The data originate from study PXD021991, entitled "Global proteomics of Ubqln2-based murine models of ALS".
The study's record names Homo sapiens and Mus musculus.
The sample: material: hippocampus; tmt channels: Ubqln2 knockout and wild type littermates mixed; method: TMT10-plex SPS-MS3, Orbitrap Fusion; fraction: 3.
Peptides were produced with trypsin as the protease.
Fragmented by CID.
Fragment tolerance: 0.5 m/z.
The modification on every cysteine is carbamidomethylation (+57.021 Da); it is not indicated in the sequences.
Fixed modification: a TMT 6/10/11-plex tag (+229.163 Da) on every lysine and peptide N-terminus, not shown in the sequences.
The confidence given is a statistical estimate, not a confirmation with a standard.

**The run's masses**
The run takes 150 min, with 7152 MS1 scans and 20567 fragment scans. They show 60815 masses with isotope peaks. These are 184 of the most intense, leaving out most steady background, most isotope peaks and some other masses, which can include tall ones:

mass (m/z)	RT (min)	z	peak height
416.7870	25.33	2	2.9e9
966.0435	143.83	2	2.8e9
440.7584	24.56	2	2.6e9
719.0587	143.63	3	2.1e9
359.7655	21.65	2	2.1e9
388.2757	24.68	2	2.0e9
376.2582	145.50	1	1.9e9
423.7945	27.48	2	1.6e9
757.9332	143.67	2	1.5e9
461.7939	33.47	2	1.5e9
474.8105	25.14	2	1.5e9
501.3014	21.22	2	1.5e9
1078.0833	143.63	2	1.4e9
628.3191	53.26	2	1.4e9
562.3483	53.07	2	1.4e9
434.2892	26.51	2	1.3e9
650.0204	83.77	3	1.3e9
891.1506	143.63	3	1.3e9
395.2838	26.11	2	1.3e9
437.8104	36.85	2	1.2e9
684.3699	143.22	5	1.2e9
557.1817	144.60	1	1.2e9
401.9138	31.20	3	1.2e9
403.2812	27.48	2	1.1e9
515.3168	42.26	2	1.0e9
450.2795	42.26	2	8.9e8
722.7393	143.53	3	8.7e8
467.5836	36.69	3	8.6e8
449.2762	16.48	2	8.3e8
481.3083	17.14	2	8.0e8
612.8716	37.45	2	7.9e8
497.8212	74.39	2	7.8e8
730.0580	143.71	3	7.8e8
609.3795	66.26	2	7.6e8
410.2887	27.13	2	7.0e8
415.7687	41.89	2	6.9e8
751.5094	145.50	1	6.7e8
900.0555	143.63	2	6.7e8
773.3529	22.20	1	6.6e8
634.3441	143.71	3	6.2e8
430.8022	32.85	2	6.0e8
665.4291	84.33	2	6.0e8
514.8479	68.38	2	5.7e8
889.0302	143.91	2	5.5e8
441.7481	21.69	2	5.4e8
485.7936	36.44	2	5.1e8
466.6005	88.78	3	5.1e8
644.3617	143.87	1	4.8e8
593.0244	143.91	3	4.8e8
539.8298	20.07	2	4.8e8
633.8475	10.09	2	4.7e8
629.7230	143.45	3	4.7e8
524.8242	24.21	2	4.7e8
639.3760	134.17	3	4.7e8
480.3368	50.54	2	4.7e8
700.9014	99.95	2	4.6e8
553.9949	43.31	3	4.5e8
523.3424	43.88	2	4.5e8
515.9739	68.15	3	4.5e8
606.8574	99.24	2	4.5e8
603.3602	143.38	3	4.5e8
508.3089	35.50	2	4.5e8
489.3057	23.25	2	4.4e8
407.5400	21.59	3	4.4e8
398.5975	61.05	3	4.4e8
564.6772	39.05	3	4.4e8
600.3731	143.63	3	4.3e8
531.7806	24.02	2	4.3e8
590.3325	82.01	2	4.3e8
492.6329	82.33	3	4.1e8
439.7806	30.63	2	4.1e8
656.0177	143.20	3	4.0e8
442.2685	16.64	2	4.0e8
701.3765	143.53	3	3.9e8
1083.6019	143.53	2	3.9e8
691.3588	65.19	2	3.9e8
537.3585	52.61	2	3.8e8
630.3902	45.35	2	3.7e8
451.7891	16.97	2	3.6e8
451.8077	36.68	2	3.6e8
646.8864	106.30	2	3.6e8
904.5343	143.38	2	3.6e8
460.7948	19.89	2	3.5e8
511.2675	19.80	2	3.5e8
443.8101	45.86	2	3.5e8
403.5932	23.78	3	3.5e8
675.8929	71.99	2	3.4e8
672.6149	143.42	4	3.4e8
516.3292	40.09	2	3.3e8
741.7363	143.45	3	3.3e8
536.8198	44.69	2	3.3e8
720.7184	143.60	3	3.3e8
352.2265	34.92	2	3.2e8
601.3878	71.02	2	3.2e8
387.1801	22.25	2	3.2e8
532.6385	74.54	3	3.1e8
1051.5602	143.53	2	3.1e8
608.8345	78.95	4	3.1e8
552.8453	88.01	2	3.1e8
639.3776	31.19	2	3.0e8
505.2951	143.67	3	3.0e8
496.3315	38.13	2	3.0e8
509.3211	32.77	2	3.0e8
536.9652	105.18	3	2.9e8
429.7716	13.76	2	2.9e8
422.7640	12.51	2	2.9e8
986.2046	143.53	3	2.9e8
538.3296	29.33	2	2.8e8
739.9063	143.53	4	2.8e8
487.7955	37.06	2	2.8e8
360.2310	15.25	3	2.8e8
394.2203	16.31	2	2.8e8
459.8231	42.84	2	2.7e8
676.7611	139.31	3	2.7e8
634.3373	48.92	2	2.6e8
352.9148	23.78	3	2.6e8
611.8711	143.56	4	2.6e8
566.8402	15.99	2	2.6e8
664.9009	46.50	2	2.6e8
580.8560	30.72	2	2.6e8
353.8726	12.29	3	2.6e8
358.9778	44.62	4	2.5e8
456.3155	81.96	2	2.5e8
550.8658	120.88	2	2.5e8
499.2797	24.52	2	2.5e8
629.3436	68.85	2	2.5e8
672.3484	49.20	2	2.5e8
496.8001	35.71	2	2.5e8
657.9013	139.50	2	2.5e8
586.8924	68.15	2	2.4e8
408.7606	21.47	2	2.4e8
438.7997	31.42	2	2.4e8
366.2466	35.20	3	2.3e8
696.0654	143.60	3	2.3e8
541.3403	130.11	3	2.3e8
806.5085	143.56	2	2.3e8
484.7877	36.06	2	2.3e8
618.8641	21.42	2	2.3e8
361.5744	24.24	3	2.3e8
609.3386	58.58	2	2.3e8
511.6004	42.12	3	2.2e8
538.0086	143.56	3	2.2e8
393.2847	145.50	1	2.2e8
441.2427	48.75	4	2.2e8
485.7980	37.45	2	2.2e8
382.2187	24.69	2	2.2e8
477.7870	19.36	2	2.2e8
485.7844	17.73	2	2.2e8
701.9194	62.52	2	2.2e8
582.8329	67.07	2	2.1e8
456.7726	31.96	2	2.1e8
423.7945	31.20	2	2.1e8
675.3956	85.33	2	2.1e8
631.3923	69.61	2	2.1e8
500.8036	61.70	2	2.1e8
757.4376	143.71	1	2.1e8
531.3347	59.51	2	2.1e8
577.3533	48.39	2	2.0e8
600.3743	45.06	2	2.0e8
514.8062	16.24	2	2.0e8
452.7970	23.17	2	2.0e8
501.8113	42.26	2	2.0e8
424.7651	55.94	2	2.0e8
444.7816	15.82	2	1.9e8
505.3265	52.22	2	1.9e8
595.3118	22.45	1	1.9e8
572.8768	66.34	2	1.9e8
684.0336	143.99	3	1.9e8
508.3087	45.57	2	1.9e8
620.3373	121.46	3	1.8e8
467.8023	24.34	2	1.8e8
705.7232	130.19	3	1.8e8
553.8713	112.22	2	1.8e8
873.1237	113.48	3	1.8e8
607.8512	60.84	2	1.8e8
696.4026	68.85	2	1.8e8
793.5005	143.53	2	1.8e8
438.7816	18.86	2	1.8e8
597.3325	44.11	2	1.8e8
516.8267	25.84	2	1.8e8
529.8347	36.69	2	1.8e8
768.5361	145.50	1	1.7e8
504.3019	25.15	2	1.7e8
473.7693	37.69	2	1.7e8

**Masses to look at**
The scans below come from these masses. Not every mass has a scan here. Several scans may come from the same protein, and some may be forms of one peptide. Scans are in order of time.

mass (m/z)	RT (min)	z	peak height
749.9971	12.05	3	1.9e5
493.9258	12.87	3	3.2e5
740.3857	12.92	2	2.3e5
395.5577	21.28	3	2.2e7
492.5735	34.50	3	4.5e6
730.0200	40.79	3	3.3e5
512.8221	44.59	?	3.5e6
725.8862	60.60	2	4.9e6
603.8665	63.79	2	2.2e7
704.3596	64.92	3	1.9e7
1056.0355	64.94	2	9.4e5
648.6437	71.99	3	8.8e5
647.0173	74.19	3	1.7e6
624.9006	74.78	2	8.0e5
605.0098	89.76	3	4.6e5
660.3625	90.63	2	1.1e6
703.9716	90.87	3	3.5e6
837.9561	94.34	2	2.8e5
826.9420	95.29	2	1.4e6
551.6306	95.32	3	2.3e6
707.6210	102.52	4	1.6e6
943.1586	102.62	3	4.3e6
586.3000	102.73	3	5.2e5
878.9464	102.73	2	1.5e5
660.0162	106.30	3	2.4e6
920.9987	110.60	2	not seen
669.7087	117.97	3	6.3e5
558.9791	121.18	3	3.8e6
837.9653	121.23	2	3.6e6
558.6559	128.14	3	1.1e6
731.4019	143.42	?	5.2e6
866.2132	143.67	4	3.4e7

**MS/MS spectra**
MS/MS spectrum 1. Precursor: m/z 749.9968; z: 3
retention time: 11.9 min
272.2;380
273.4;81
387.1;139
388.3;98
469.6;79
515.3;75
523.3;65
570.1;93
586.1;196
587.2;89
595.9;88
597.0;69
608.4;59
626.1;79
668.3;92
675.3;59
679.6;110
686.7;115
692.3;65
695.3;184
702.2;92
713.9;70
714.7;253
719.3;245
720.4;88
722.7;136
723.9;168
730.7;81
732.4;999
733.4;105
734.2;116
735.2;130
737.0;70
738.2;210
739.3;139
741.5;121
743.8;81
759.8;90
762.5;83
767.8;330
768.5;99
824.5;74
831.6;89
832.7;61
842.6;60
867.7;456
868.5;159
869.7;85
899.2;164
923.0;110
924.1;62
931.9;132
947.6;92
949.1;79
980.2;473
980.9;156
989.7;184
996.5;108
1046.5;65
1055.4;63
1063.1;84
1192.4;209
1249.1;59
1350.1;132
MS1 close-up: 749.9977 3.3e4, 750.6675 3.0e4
Peak identities: 272.2 is y2; 387.1 is y3; 515.3 is y4; 586.1 is y5; 587.2 is y5 13C; 675.3 is b11(2+); 732.4 is b13(2+); 734.2 is a5; 743.8 is y15(2+); 767.8 is b14(2+); 842.6 is y8; 867.7 is b16(2+); 899.2 is y9; 931.9 is b17(2+); 980.2 is b18-18(2+)
Top candidate: EEGGCGQDEGTGGAQAQDPR
ID confidence: fairly high, 90%
Protein: Chloride intracellular channel protein 6 (Clic6, Q8BHB9)

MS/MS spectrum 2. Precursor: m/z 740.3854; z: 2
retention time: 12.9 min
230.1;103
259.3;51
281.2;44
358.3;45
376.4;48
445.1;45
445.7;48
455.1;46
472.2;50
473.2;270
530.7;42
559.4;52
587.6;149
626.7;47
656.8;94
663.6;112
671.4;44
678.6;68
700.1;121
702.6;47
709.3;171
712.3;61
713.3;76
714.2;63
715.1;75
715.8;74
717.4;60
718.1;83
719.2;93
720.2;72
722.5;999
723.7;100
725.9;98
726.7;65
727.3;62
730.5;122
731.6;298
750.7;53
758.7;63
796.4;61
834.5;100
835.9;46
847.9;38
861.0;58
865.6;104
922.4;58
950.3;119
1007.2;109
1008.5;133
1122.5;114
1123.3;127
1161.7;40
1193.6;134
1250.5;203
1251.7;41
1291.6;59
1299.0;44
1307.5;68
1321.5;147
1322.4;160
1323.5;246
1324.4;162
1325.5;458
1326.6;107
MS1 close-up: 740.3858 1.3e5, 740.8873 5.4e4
Peak identities: 259.3 is a1; 376.4 is y1; 472.2 is b4; 473.2 is y2; 559.4 is b5; 587.6 is y4; 731.6 is parent-18(2+); 834.5 is y6; 922.4 is a9; 950.3 is b9; 1007.2 is b10; 1008.5 is y8; 1122.5 is y10; 1193.6 is y11
Top candidate: GAGGSSSCGGPK
ID confidence: high, 99%
Protein: GTP-binding protein 2 (Gtpbp2, Q3UJK4)

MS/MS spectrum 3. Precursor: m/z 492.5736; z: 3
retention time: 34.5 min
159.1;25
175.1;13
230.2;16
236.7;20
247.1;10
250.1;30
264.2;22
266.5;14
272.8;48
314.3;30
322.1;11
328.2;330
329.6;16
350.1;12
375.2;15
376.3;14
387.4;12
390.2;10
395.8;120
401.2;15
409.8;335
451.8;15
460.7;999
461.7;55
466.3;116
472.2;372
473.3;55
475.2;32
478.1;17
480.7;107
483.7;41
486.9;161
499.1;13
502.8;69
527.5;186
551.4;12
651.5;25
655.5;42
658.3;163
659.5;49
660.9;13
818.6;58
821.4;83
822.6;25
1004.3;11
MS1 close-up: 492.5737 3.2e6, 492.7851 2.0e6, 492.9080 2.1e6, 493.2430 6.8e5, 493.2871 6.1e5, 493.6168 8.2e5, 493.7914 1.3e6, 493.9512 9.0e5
Peak identities: 159.1 is imm. W; 236.7 is y4(2+); 264.2 is b2(2+); 328.2 is b3(2+); 409.8 is b4(2+); 466.3 is y7-18(2+); 472.2 is y4; 473.3 is y4 13C; 475.2 is y7(2+); 486.9 is parent-18(3+); 502.8 is b5(2+); 527.5 is b2; 651.5 is b8(2+); 655.5 is b3; 658.3 is y5; 818.6 is b4; 821.4 is y6
Top candidate: CHQYWPAER
ID confidence: high, 99%
Protein: Receptor-type tyrosine-protein phosphatase S (Ptprs, B0V2N1) (or a close relative)

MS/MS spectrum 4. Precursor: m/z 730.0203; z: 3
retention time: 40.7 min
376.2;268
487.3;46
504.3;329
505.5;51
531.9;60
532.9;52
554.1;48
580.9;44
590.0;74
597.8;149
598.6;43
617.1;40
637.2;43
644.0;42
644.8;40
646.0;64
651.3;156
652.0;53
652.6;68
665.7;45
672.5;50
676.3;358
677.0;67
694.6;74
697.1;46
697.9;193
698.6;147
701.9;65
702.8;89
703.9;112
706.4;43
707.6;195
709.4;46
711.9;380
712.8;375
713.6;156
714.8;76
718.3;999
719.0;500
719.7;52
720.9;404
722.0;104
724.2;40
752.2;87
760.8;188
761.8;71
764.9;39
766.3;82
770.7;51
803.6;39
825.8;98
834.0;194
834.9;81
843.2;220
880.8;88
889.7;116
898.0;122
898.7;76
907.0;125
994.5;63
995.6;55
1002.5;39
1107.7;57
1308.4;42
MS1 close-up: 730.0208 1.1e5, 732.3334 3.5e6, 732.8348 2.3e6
Peak identities: 376.2 is y1; 487.3 is y2-17; 504.3 is y2; 554.1 is b8(2+); 597.8 is b9(2+); 651.3 is b4 or y3; 702.8 is b11-18(2+); 711.9 is b11(2+); 766.3 is y4; 834.0 is b13-18(2+); 843.2 is b13(2+); 898.0 is b14-18(2+); 907.0 is b14(2+); 994.5 is y6; 1308.4 is b10
Top candidate: YSGNNNNNSNNDFQK
ID confidence: high, 99%
Protein: Thyroid hormone receptor-associated protein 3 (Thrap3, Q569Z6)

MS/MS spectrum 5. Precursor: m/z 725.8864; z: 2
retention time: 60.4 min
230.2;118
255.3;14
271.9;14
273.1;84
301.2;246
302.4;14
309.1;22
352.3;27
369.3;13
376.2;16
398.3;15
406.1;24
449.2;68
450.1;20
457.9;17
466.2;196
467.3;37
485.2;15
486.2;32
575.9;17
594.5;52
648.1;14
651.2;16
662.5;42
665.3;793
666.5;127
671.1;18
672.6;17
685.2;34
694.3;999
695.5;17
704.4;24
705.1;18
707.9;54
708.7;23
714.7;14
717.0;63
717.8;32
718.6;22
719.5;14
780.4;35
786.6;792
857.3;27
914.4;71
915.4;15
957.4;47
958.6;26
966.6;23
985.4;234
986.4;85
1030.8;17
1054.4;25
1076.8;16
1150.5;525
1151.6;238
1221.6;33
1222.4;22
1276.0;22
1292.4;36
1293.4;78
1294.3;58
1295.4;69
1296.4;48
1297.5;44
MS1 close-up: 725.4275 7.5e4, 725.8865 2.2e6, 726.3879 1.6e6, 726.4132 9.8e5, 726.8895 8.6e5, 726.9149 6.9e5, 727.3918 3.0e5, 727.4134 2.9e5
Peak identities: 273.1 is a1; 301.2 is b1; 449.2 is y4-17; 450.1 is y4-17 13C; 466.2 is y4; 665.3 is y7; 717.0 is parent-18(2+); 780.4 is y8; 857.3 is b6; 914.4 is b7; 915.4 is b7 13C; 957.4 is a8; 985.4 is b8; 986.4 is b8 13C; 1054.4 is a9; 1150.5 is y11; 1151.6 is y11 13C
Top candidate: APSWDAGAPPPR
ID confidence: high, 99%
Protein: G protein-regulated inducer of neurite outgrowth 1 (Gprin1, Q3UNH4)

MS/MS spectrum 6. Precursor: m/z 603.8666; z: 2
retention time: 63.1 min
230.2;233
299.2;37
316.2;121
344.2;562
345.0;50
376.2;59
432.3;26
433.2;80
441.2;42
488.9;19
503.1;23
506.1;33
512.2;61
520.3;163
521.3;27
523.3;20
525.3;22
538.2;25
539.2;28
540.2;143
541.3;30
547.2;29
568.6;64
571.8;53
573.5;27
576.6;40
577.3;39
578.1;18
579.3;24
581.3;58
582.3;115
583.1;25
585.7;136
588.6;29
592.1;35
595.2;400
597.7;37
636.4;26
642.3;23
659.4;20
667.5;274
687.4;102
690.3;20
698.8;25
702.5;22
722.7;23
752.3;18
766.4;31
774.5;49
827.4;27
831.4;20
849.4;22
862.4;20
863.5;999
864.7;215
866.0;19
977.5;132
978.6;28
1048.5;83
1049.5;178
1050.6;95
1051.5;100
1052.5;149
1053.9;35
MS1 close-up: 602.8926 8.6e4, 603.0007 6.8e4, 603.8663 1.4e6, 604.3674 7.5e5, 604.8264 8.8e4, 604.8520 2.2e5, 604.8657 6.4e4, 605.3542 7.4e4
Peak identities: 316.2 is a1; 344.2 is b1; 376.2 is y1; 432.3 is y6(2+); 433.2 is y2; 441.2 is b2; 520.3 is y3; 521.3 is y3 13C; 523.3 is b3-17; 540.2 is b3; 541.3 is b3 13C; 595.2 is parent-18(2+); 667.5 is y4; 687.4 is b4; 766.4 is y5; 774.5 is b5; 831.4 is b6; 863.5 is y6; 864.7 is y6 13C
Top candidate: NPVFSGK
ID confidence: high, 99%
Protein: G protein-regulated inducer of neurite outgrowth 1 (Gprin1, Q3UNH4)

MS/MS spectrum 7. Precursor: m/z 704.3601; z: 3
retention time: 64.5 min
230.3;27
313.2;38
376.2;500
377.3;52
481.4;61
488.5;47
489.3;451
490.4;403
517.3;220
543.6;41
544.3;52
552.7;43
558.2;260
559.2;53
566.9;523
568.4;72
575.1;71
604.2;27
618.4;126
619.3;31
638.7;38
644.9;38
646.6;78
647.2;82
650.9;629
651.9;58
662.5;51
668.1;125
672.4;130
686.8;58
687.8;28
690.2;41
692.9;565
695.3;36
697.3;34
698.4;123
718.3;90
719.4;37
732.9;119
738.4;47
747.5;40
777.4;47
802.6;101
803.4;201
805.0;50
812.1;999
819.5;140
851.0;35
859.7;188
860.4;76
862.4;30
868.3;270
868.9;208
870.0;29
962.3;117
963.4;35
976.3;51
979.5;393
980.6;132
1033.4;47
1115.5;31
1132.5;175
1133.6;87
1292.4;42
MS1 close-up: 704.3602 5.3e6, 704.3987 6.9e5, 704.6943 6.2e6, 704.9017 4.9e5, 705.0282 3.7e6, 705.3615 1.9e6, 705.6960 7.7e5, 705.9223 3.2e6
Peak identities: 376.2 is y1; 377.3 is y1 13C; 489.3 is y2; 517.3 is b9(2+); 558.2 is b4; 566.9 is b10(2+); 568.4 is y8(2+); 618.4 is y3; 619.3 is y3 13C; 647.2 is b11(2+); 697.3 is y11(2+); 698.4 is parent-18(3+); 718.3 is b5; 719.4 is b5 13C; 738.4 is b13-18(2+); 812.1 is b14(2+); 819.5 is y5; 862.4 is b7; 868.3 is b15(2+); 976.3 is b8; 979.5 is y6; 980.6 is y6 13C; 1033.4 is b9; 1115.5 is b10-17; 1132.5 is b10; 1133.6 is b10 13C
Top candidate: AGTVCSGNGVCSNELK
ID confidence: high, 99%
Protein: Disintegrin and metalloproteinase domain-containing protein 22 (Adam22, Q9R1V6)

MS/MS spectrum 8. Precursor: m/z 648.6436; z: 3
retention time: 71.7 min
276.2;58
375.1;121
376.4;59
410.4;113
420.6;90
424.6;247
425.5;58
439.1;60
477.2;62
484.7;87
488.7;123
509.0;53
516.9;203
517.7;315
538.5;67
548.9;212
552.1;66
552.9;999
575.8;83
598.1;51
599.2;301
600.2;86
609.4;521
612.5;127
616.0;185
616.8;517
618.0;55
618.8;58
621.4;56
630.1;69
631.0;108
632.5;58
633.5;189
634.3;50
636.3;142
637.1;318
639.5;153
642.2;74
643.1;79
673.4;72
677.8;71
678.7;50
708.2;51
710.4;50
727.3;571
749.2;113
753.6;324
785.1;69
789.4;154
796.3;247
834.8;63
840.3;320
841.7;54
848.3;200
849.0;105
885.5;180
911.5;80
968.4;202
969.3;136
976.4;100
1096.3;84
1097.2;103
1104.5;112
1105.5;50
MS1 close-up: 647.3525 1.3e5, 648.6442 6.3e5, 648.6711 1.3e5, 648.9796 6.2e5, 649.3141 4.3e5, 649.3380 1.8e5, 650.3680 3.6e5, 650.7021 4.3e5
Peak identities: 276.2 is y2; 375.1 is b4(2+); 420.6 is y6(2+); 439.1 is y3; 484.7 is y8(2+); 488.7 is b6(2+); 548.9 is y9(2+); 552.9 is b8(2+); 598.1 is y10(2+); 599.2 is y4; 600.2 is y4 13C; 609.4 is b9(2+); 673.4 is b10(2+); 727.3 is y5; 749.2 is b4; 753.6 is b11(2+); 834.8 is b12(2+); 840.3 is y6; 848.3 is b5; 885.5 is b13(2+); 911.5 is y7; 968.4 is y8; 969.3 is y8 13C; 976.4 is b6; 1096.3 is y9; 1104.5 is b8; 1105.5 is b8 13C
Top candidate: EM(+15.99)QDVQGALQCYTR
ID confidence: high, 99%
Protein: UDP-N-acetylglucosamine--peptide N-acetylglucosaminyltransferase 110 kDa subunit (Ogt, Q8CGY8)

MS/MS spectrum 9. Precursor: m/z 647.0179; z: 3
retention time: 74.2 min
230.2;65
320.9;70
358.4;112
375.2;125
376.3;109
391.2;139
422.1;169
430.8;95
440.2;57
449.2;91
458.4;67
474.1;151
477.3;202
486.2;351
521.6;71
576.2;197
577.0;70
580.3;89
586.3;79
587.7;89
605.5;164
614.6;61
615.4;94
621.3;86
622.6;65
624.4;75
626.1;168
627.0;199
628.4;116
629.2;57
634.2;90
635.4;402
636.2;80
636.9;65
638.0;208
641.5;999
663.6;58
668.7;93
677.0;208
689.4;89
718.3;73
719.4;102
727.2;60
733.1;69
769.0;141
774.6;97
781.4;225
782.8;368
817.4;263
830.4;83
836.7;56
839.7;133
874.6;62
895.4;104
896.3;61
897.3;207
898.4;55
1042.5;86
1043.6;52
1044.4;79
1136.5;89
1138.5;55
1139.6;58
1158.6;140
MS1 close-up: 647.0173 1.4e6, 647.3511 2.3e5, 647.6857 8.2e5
Peak identities: 375.2 is y3; 391.2 is y7(2+) or y10(3+); 474.1 is y4; 486.2 is b2; 521.6 is y9(2+); 580.3 is b8(2+); 586.3 is y10(2+); 677.0 is b10(2+); 718.3 is y13-18(2+); 727.2 is y13(2+); 781.4 is y7; 782.8 is b12(2+); 830.4 is b13-18(2+); 839.7 is b13(2+); 895.4 is y8; 896.3 is y8 13C; 897.3 is b6; 898.4 is b6 13C; 1042.5 is y9; 1043.6 is y9 13C; 1044.4 is b7; 1158.6 is b8
Top candidate: QQPGQEFNHGLVLSR
ID confidence: high, 99%
Protein: Neuralized-like protein 4 (Neurl4, Q5NCX5)

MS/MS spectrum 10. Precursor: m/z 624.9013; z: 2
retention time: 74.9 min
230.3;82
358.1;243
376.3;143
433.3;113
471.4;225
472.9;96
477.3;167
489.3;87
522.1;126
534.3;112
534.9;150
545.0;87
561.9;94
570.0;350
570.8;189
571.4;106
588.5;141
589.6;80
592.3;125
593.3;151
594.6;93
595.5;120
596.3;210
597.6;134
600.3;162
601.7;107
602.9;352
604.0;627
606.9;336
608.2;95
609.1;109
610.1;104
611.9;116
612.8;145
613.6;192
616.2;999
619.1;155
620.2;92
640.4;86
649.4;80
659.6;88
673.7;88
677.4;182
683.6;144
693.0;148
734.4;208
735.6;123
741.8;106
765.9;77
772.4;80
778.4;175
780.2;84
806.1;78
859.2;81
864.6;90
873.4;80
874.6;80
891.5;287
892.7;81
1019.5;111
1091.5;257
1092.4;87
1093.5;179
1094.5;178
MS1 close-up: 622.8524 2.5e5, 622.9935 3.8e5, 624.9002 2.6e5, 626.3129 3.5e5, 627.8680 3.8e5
Peak identities: 358.1 is b1; 376.3 is y1; 477.3 is y2; 616.2 is parent-18(2+); 677.4 is y4; 772.4 is b5; 778.4 is y5; 873.4 is b6; 891.5 is y6
Top candidate: QLTSLTK
ID confidence: high, 98%
Protein: Surfeit locus protein 2 (Surf2, P09926)

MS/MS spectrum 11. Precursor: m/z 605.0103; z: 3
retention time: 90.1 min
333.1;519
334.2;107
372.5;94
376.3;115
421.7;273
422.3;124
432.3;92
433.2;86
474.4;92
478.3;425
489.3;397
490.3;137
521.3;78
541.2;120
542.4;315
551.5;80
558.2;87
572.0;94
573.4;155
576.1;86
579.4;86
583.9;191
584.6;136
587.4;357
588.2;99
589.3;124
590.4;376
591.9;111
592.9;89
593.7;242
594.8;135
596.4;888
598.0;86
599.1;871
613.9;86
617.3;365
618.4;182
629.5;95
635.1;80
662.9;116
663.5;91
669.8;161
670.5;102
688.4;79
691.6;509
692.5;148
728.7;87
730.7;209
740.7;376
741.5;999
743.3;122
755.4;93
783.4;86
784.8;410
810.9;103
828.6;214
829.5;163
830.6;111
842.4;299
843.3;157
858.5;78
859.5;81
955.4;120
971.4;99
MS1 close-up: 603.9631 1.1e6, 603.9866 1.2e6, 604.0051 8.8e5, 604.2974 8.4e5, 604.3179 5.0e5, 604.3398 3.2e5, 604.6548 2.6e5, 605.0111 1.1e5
Peak identities: 333.1 is y3; 432.3 is y4; 478.3 is b7(2+); 489.3 is y5; 490.3 is y5 13C; 542.4 is b8(2+); 617.3 is y6; 618.4 is y6 13C; 662.9 is b10(2+); 691.6 is b11(2+); 740.7 is b12(2+); 743.3 is b5; 784.8 is b13(2+); 842.4 is b6; 843.3 is b6 13C; 858.5 is y8; 955.4 is b7; 971.4 is y9
Top candidate: EANQAVIQLQGVSAR
ID confidence: high, 99%
Protein: Kelch-like protein 26 (Klhl26, Q8BGY4)

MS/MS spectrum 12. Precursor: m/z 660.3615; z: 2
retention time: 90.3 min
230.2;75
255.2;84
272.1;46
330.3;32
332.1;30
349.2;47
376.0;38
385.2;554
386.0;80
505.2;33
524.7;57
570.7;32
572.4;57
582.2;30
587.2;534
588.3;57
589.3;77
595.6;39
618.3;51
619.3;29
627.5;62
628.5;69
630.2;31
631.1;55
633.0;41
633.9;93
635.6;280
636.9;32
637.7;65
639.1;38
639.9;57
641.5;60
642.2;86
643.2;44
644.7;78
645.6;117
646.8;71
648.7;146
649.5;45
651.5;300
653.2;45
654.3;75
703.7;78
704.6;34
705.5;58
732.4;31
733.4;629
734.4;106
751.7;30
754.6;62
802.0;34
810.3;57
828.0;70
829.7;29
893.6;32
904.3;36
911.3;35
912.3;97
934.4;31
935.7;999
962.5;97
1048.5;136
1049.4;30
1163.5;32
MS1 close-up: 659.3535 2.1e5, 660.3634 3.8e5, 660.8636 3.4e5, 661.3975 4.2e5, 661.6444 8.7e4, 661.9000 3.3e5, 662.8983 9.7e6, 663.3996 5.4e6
Peak identities: 255.2 is y2-17; 272.1 is y2; 385.2 is y3; 386.0 is y3 13C; 505.2 is b2; 587.2 is y5; 588.3 is y5 13C; 618.3 is b3; 651.5 is parent-18(2+); 733.4 is b4; 734.4 is b4 13C; 962.5 is y8; 1048.5 is b7; 1049.4 is b7 13C
Top candidate: QFLDSDIPR
ID confidence: fairly high, 95%
Protein: plus-end-directed kinesin ATPase (Kif1a, Q3UH16)

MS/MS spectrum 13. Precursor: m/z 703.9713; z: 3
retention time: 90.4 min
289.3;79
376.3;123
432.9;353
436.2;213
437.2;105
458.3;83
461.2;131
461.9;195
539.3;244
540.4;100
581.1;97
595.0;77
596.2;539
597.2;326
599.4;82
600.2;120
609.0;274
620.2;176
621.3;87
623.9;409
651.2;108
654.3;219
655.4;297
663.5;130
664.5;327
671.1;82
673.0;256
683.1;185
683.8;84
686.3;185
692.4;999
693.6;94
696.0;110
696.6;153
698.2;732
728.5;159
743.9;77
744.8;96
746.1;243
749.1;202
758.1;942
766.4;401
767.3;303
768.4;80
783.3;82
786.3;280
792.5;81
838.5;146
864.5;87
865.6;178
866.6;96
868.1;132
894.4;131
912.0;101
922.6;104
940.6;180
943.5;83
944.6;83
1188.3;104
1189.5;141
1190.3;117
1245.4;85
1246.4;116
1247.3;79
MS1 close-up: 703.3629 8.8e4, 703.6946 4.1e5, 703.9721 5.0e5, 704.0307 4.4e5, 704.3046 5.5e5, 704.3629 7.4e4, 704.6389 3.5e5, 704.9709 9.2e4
Peak identities: 289.3 is y3; 436.2 is y4; 596.2 is y5; 609.0 is b9(2+); 664.5 is y12(2+); 673.0 is b10(2+); 692.4 is b11-18(2+); 698.2 is parent-18(3+); 758.1 is b12(2+); 766.4 is y7; 783.3 is b5; 894.4 is y8; 943.5 is b6
Top candidate: MDGYSCDGTQGICFGGR
ID confidence: high, 99%
Protein: Disintegrin and metalloproteinase domain-containing protein 22 (Adam22, Q9R1V6)

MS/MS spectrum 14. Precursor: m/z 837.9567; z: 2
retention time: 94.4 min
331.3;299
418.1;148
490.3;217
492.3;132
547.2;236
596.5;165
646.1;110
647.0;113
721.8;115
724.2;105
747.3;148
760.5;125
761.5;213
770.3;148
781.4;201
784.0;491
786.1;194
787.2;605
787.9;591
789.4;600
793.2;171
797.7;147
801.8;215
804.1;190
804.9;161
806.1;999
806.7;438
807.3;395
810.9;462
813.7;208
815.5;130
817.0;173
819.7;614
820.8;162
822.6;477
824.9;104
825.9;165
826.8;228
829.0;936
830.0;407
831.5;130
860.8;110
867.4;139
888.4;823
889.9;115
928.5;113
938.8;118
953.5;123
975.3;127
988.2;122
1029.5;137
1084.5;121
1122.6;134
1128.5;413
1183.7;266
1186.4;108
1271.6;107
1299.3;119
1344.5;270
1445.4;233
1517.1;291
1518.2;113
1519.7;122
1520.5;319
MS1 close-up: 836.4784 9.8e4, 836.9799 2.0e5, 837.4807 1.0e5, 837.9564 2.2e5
Peak identities: 331.3 is b1; 418.1 is b2; 492.3 is y4; 547.2 is b3; 787.2 is y7; 789.4 is b6; 829.0 is parent-18(2+); 888.4 is b7; 1084.5 is b9; 1128.5 is y11; 1183.7 is b10; 1344.5 is y13
Top candidate: TSENGAVPVVSVMR
ID confidence: high, 99%
Protein: Exosome complex component CSL4 (Exosc1, Q9DAA6)

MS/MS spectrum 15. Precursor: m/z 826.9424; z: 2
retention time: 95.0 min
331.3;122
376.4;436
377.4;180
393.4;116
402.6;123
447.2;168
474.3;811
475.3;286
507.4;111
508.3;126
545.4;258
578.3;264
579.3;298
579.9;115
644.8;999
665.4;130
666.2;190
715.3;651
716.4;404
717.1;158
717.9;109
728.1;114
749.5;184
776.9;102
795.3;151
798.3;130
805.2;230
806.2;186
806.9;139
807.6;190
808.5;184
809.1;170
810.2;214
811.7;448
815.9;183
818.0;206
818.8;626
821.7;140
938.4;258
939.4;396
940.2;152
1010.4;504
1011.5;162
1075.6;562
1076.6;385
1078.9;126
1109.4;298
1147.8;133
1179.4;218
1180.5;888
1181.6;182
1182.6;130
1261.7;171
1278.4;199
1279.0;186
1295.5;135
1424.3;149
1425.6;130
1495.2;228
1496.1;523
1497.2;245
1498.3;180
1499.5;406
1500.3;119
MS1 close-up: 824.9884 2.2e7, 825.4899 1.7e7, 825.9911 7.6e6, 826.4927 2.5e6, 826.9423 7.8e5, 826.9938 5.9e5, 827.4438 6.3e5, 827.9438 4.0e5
Peak identities: 331.3 is a1; 376.4 is y1; 447.2 is y2; 474.3 is b2; 475.3 is b2 13C; 545.4 is b3; 578.3 is y3; 665.4 is y4; 715.3 is b5; 818.0 is parent-18(2+); 818.8 is parent-17(2+); 938.4 is y6; 1075.6 is b8; 1076.6 is b8 13C; 1179.4 is y9
Top candidate: EDAVALCSMAK
ID confidence: high, 99%
Protein: Isobutyryl-CoA dehydrogenase, mitochondrial (Acad8, Q9D7B6)

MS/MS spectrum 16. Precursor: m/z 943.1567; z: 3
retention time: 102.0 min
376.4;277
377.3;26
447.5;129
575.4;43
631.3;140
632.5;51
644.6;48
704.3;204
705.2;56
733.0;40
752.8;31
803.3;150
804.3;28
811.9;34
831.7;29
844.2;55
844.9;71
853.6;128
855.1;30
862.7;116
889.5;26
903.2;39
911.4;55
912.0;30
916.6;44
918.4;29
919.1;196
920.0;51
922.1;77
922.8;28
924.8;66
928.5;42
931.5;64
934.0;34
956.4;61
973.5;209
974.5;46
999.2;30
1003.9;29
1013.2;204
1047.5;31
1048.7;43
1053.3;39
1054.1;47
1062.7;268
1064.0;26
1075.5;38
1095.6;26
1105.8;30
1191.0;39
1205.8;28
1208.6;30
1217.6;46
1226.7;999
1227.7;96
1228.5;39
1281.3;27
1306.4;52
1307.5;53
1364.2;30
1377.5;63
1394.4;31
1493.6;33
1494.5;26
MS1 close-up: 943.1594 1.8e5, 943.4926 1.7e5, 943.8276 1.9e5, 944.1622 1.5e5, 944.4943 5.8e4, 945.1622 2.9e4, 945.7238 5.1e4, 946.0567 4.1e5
Peak identities: 376.4 is y1; 377.3 is y1 13C; 575.4 is y3; 631.3 is b4; 632.5 is b4 13C; 704.3 is y4; 705.2 is y4 13C; 803.3 is y5; 804.3 is y5 13C; 811.9 is b15(2+); 853.6 is b16-18(2+); 862.7 is b16(2+); 916.6 is y6; 919.1 is b17-18(2+); 973.5 is y7; 974.5 is y7 13C; 1013.2 is b19(2+); 1047.5 is b8; 1062.7 is b20(2+); 1191.0 is b22(2+); 1226.7 is b23(2+); 1377.5 is b12
Top candidate: QTTAPATM(+15.99)STAASGTTMGLVEQAK
ID confidence: high, 99%
Protein: Calcium/calmodulin-dependent protein kinase type II subunit beta (Camk2b, P28652)

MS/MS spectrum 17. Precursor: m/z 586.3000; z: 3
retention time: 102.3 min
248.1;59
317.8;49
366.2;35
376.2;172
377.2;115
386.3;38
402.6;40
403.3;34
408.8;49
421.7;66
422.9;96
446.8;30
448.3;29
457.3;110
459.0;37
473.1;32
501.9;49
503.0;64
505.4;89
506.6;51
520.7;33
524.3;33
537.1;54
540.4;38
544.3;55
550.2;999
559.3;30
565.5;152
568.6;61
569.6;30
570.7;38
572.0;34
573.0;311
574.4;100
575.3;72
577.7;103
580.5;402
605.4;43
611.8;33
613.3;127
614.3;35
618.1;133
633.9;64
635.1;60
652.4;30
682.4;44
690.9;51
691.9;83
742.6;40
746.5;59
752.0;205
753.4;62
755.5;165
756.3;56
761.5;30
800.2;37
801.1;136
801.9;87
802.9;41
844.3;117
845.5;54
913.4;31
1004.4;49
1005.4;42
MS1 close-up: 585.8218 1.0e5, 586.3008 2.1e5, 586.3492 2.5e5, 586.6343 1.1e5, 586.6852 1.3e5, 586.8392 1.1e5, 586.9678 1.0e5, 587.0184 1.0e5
Peak identities: 376.2 is y1; 422.9 is b5(2+); 457.3 is y5(2+); 505.4 is y2; 537.1 is b2; 580.5 is parent-18(3+); 618.1 is b8-18(2+); 652.4 is y3; 690.9 is y9(2+); 753.4 is y4; 844.3 is b5; 845.5 is b5 13C; 913.4 is y5; 1004.4 is b6
Top candidate: FCPPLCTM(+15.99)EK
ID confidence: high, 99%
Protein: Isobutyryl-CoA dehydrogenase, mitochondrial (Acad8, Q9D7B6)

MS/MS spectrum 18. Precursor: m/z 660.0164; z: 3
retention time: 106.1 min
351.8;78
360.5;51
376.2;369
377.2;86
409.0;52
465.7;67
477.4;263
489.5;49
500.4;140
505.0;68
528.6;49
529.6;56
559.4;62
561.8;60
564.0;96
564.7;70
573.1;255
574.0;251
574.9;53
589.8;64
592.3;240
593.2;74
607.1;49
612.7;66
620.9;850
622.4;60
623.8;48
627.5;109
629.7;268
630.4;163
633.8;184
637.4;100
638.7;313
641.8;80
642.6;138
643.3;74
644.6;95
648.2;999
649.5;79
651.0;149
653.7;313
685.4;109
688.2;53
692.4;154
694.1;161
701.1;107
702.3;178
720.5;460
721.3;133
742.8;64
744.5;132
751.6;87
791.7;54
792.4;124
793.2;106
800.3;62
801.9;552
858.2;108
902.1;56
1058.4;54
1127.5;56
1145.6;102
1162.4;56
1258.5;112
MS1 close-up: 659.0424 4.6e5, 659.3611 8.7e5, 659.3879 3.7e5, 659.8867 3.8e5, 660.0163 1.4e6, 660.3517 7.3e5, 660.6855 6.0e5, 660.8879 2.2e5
Peak identities: 376.2 is y1; 377.2 is y1 13C; 477.4 is y2; 573.1 is b8(2+); 589.8 is y9(2+); 592.3 is y3; 593.2 is y3 13C; 620.9 is b9-18(2+); 629.7 is b9(2+); 637.4 is b3; 694.1 is b10(2+); 702.3 is y4-18; 720.5 is y4; 721.3 is y4 13C; 751.6 is b11(2+); 800.3 is b4; 801.9 is b12(2+); 1058.4 is b7; 1127.5 is b8-18; 1145.6 is b8; 1258.5 is b9
Top candidate: MYIYSGNSLQDTK
ID confidence: high, 99%
Protein: Phagosome assembly factor 1 (Phaf1, Q922R1)

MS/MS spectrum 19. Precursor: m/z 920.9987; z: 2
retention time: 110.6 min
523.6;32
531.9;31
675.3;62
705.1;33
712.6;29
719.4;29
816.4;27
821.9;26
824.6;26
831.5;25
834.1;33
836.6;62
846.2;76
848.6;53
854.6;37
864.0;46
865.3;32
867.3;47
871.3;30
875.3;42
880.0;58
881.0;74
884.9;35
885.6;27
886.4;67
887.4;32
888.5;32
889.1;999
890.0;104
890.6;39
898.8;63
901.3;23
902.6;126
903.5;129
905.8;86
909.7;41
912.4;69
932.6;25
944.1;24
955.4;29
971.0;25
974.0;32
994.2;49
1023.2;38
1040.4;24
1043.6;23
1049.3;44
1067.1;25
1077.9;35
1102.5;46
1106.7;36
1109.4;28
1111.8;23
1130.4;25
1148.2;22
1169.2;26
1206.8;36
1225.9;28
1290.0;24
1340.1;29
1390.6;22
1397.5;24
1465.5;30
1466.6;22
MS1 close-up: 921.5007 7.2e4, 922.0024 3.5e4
Peak identities: 675.3 is y3; 719.4 is b5; 1465.5 is b11; 1466.6 is b11 13C
Top candidate: DVSTSVNSM(+15.99)WLK
ID confidence: fairly high, 90%
Protein: Mast/stem cell growth factor receptor Kit (Kit, P05532)

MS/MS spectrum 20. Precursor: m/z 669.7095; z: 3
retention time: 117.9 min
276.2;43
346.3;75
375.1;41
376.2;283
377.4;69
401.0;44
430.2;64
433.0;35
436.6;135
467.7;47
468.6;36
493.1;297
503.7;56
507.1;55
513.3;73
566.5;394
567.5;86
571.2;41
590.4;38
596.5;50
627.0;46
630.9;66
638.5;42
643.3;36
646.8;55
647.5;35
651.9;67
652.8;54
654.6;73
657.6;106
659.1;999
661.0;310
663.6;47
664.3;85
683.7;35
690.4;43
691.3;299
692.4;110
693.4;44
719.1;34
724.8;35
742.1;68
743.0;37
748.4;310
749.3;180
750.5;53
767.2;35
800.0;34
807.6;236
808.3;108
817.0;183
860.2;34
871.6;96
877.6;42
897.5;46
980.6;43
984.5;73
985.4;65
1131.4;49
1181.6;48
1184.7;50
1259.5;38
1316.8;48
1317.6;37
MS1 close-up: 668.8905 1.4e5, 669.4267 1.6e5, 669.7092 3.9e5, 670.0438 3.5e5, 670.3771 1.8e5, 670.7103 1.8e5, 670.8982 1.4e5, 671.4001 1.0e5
Peak identities: 376.2 is y1; 377.4 is y1 13C; 436.6 is b7(2+); 493.1 is b8(2+); 566.5 is b9(2+); 659.1 is b11(2+); 691.3 is y4; 692.4 is y4 13C; 748.4 is y5; 749.3 is y5 13C; 807.6 is b14-18(2+); 871.6 is b7; 984.5 is b8; 1316.8 is b11; 1317.6 is b11 13C
Top candidate: NVTGQAALFQGPSMK
ID confidence: high, 99%
Protein: Phosphatase and actin regulator 3 (Phactr3, Q8BYK5)

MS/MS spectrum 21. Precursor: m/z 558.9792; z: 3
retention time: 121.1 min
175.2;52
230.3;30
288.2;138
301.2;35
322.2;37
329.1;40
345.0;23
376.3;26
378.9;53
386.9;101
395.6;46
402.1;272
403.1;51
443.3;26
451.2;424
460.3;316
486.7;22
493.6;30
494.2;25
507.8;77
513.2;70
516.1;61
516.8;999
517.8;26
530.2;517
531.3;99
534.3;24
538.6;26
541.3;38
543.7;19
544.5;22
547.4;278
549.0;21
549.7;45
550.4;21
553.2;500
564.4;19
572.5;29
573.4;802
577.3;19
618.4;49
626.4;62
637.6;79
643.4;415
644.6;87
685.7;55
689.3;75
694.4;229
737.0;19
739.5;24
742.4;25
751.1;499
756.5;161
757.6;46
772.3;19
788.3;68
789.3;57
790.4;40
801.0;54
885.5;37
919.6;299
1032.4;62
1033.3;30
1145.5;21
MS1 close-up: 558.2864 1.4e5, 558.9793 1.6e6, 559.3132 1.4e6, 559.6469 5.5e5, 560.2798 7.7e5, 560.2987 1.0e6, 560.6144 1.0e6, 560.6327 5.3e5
Peak identities: 175.2 is y1; 288.2 is y2; 301.2 is b1; 322.2 is y5(2+); 378.9 is y6(2+); 386.9 is b6-18(2+); 402.1 is y3; 403.1 is y3 13C; 443.3 is y7(2+); 451.2 is b7-18(2+); 460.3 is b7(2+); 513.2 is y4-17; 516.8 is b8(2+); 530.2 is y4; 531.3 is y4 13C; 553.2 is parent-18(3+); 573.4 is b9(2+); 618.4 is b4; 626.4 is y5-17; 643.4 is y5; 689.3 is b5; 694.4 is b11(2+); 751.1 is b12(2+); 756.5 is y6; 757.6 is y6 13C; 885.5 is y7; 1145.5 is b9
Top candidate: ASTEATELLQNIR
ID confidence: high, 99%
Protein: Citron Rho-interacting kinase (Cit, P49025)

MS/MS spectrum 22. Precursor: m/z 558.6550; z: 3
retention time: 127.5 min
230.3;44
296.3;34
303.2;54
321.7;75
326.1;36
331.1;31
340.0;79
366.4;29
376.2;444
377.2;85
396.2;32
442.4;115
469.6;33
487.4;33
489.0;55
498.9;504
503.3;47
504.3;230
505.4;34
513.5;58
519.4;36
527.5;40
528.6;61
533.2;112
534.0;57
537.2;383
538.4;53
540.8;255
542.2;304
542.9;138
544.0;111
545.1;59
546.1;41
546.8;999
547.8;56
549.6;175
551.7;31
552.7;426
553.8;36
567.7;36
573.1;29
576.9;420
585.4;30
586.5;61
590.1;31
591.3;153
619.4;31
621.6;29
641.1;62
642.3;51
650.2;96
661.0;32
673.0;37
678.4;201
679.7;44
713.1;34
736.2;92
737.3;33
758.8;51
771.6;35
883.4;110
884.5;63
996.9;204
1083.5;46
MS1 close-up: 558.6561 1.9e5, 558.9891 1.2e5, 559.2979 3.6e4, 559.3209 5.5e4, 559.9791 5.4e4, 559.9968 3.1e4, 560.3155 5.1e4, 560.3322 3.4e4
Peak identities: 303.2 is a1; 331.1 is b1; 376.2 is y1; 377.2 is y1 13C; 396.2 is y5(2+); 442.4 is b5(2+); 498.9 is b6(2+); 504.3 is y2; 505.4 is y2 13C; 533.2 is b7-18(2+); 542.2 is b7(2+); 552.7 is parent-18(3+); 576.9 is b8-18(2+); 591.3 is y3; 650.2 is b9(2+); 678.4 is y4; 736.2 is b4; 737.3 is b4 13C; 883.4 is b5; 884.5 is b5 13C; 1083.5 is b7
Top candidate: TELYFLSSQK
ID confidence: high, 99%
Protein: Ubiquitin carboxyl-terminal hydrolase 32 (Usp32, F8VPZ3)

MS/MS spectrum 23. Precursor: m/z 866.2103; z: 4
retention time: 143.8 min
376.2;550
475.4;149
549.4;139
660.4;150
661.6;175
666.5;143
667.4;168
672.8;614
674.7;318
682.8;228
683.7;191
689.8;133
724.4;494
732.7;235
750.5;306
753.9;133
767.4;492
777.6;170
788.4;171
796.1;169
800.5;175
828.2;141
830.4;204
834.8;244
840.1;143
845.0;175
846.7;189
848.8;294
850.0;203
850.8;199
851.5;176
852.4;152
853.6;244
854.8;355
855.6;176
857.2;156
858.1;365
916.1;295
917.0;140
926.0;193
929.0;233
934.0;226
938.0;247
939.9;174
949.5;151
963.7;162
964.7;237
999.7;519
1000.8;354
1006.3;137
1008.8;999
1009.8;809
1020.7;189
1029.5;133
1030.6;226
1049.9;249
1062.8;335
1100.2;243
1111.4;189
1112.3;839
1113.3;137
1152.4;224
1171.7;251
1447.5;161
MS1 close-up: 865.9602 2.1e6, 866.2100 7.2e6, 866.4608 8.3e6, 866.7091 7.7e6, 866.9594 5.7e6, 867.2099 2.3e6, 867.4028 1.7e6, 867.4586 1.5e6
Peak identities: no assignments
Top candidate: unknown

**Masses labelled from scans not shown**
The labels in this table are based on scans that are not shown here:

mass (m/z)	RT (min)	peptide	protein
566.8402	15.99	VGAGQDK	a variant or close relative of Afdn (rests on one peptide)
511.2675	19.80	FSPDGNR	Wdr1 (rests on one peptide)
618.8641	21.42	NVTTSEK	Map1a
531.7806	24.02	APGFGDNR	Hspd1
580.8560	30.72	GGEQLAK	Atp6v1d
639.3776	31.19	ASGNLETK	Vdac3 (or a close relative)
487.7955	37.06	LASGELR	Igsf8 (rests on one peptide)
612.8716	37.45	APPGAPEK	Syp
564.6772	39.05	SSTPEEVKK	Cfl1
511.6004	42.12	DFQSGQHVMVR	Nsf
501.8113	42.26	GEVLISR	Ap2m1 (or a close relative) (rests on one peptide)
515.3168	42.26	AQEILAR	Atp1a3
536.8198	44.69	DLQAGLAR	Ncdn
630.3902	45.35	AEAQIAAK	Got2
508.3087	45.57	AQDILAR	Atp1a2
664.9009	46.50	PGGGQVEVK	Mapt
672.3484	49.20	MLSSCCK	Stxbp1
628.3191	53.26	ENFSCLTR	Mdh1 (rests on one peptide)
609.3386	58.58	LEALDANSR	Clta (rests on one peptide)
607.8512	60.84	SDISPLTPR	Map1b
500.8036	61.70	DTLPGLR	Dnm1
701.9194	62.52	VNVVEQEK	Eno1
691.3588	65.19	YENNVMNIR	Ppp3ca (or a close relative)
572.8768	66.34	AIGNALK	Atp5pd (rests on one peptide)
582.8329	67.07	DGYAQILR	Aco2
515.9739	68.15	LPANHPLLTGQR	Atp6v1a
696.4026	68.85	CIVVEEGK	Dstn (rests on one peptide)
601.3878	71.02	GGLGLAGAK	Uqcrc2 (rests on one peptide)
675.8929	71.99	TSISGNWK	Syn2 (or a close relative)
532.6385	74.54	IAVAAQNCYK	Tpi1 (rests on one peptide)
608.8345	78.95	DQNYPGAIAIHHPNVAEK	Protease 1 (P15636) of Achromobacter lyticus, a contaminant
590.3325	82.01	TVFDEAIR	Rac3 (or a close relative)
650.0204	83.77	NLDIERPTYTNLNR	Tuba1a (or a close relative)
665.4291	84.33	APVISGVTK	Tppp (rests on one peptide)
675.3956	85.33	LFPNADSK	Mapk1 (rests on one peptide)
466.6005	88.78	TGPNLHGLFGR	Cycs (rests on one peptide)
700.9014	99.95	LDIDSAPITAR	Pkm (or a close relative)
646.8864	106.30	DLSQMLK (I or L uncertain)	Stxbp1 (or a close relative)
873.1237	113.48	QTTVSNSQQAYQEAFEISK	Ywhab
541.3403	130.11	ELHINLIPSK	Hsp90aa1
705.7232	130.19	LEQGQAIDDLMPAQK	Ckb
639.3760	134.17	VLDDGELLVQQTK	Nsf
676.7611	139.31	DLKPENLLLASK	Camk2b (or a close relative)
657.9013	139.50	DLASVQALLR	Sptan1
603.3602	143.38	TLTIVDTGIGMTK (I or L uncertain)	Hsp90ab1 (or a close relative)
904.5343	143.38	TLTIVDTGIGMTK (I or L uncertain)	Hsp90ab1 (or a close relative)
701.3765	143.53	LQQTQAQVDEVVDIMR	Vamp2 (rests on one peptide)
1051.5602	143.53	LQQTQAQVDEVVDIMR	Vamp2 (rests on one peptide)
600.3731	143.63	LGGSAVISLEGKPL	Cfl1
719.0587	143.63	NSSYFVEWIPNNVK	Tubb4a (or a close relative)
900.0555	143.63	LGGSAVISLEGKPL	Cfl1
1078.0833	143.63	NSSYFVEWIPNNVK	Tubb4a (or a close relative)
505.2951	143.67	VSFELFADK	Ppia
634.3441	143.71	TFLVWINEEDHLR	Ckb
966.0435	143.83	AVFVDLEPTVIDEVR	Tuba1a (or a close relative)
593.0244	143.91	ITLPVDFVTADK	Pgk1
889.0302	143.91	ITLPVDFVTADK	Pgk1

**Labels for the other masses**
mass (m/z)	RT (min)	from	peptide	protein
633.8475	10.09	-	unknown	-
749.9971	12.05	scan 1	EEGGCGQDEGTGGAQAQDPR	Clic6
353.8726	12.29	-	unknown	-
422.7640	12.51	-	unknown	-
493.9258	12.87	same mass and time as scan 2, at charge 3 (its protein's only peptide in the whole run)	GAGGSSSCGGPK	Gtpbp2 (rests on one peptide)
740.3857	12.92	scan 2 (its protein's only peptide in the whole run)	GAGGSSSCGGPK	Gtpbp2 (rests on one peptide)
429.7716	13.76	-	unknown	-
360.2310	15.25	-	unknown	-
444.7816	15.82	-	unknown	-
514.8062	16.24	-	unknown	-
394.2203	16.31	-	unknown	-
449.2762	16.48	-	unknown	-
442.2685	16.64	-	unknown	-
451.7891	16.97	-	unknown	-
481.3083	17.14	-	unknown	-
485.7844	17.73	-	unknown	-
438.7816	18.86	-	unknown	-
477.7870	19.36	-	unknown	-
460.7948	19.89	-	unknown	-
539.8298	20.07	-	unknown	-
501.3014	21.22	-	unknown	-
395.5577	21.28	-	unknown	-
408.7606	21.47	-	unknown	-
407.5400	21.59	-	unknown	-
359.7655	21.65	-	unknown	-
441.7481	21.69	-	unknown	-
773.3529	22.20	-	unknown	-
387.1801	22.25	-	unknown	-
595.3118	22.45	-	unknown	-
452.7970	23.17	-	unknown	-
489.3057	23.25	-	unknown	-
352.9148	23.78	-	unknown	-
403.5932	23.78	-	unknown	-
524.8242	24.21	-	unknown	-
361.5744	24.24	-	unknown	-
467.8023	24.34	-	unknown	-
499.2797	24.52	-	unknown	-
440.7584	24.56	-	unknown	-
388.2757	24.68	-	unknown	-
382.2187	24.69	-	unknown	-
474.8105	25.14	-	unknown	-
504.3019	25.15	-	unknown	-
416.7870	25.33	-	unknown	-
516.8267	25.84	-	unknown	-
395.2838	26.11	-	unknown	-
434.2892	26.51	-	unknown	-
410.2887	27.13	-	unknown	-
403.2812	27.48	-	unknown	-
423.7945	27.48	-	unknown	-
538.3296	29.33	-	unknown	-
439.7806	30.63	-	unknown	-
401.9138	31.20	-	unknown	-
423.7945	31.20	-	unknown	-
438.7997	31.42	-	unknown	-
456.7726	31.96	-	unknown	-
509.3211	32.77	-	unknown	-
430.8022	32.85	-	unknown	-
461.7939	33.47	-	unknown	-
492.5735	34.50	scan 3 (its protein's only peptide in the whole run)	CHQYWPAER	Ptprs (or a close relative) (rests on one peptide)
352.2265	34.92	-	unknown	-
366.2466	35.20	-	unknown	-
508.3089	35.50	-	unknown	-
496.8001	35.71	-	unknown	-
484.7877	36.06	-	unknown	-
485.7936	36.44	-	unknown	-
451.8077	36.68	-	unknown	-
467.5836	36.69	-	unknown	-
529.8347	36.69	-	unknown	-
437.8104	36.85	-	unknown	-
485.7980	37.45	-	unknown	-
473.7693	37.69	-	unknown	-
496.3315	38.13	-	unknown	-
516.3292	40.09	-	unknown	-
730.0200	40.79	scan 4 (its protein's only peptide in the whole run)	YSGNNNNNSNNDFQK	Thrap3 (rests on one peptide)
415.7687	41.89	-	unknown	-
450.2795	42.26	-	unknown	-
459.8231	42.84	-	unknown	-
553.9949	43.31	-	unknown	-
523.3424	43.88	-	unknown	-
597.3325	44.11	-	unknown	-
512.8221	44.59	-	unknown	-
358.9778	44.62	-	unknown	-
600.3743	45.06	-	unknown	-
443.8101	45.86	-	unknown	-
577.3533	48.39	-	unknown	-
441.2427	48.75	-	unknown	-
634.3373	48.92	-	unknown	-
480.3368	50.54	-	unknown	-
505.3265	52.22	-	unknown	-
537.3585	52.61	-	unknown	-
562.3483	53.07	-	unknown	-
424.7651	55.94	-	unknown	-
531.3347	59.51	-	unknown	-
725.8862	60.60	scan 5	APSWDAGAPPPR	Gprin1
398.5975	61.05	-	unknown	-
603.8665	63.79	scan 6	NPVFSGK	Gprin1
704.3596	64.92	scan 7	AGTVCSGNGVCSNELK	Adam22
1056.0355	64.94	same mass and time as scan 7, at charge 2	AGTVCSGNGVCSNELK	Adam22
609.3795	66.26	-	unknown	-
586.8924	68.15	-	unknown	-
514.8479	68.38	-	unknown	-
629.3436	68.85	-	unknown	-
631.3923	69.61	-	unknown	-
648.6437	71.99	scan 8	EM(+15.99)QDVQGALQCYTR	Ogt
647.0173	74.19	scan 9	QQPGQEFNHGLVLSR	Neurl4
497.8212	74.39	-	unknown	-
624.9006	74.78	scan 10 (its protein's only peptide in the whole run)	QLTSLTK	Surf2 (rests on one peptide)
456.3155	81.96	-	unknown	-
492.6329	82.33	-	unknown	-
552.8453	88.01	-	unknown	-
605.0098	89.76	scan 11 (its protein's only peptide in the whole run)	EANQAVIQLQGVSAR	Klhl26 (rests on one peptide)
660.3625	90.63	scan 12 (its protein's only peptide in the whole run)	QFLDSDIPR	Kif1a (rests on one peptide)
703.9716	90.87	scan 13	MDGYSCDGTQGICFGGR	Adam22
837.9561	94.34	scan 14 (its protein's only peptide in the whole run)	TSENGAVPVVSVMR	Exosc1 (rests on one peptide)
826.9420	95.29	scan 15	EDAVALCSMAK	Acad8
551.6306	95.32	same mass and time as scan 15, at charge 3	EDAVALCSMAK	Acad8
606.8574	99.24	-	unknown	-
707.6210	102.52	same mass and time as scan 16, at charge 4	QTTAPATM(+15.99)STAASGTTMGLVEQAK	Camk2b
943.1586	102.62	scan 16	QTTAPATM(+15.99)STAASGTTMGLVEQAK	Camk2b
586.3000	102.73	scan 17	FCPPLCTM(+15.99)EK	Acad8
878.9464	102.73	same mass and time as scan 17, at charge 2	FCPPLCTM(+15.99)EK	Acad8
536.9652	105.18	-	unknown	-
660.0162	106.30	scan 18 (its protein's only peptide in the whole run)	MYIYSGNSLQDTK	Phaf1 (rests on one peptide)
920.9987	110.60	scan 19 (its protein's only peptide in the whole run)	DVSTSVNSM(+15.99)WLK	Kit (rests on one peptide)
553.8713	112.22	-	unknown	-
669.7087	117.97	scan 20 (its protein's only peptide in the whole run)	NVTGQAALFQGPSMK	Phactr3 (rests on one peptide)
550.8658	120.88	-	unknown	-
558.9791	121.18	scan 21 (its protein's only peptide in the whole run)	ASTEATELLQNIR	Cit (rests on one peptide)
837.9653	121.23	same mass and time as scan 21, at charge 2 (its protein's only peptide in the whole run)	ASTEATELLQNIR	Cit (rests on one peptide)
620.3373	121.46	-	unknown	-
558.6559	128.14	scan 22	TELYFLSSQK	Usp32
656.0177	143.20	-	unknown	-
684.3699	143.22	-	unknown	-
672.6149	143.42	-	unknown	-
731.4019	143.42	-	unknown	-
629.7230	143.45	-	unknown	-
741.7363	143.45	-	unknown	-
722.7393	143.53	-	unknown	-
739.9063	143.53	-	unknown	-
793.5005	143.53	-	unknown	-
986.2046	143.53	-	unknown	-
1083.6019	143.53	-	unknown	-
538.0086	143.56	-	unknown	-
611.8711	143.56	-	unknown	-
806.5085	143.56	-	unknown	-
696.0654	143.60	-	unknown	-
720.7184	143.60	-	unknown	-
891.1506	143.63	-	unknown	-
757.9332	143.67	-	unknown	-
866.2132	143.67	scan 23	unknown	-
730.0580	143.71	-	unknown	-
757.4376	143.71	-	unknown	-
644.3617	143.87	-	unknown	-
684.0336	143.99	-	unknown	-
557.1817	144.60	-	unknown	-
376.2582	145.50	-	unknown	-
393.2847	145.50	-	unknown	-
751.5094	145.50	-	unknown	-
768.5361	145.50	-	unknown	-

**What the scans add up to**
- Scans 5 and 6: 2 peptides of G protein-regulated inducer of neurite outgrowth 1 (Gprin1, Q3UNH4). These scans cover residues 99-105 and 712-723 of its 932 residues.
- Scans 7 and 13: 2 peptides of Disintegrin and metalloproteinase domain-containing protein 22 (Adam22, Q9R1V6). These scans cover residues 528-544 and 682-697 of its 904 residues.
- Scans 15 and 17: 2 peptides of Isobutyryl-CoA dehydrogenase, mitochondrial (Acad8, Q9D7B6). These scans cover residues 143-152 and 343-353 of its 413 residues.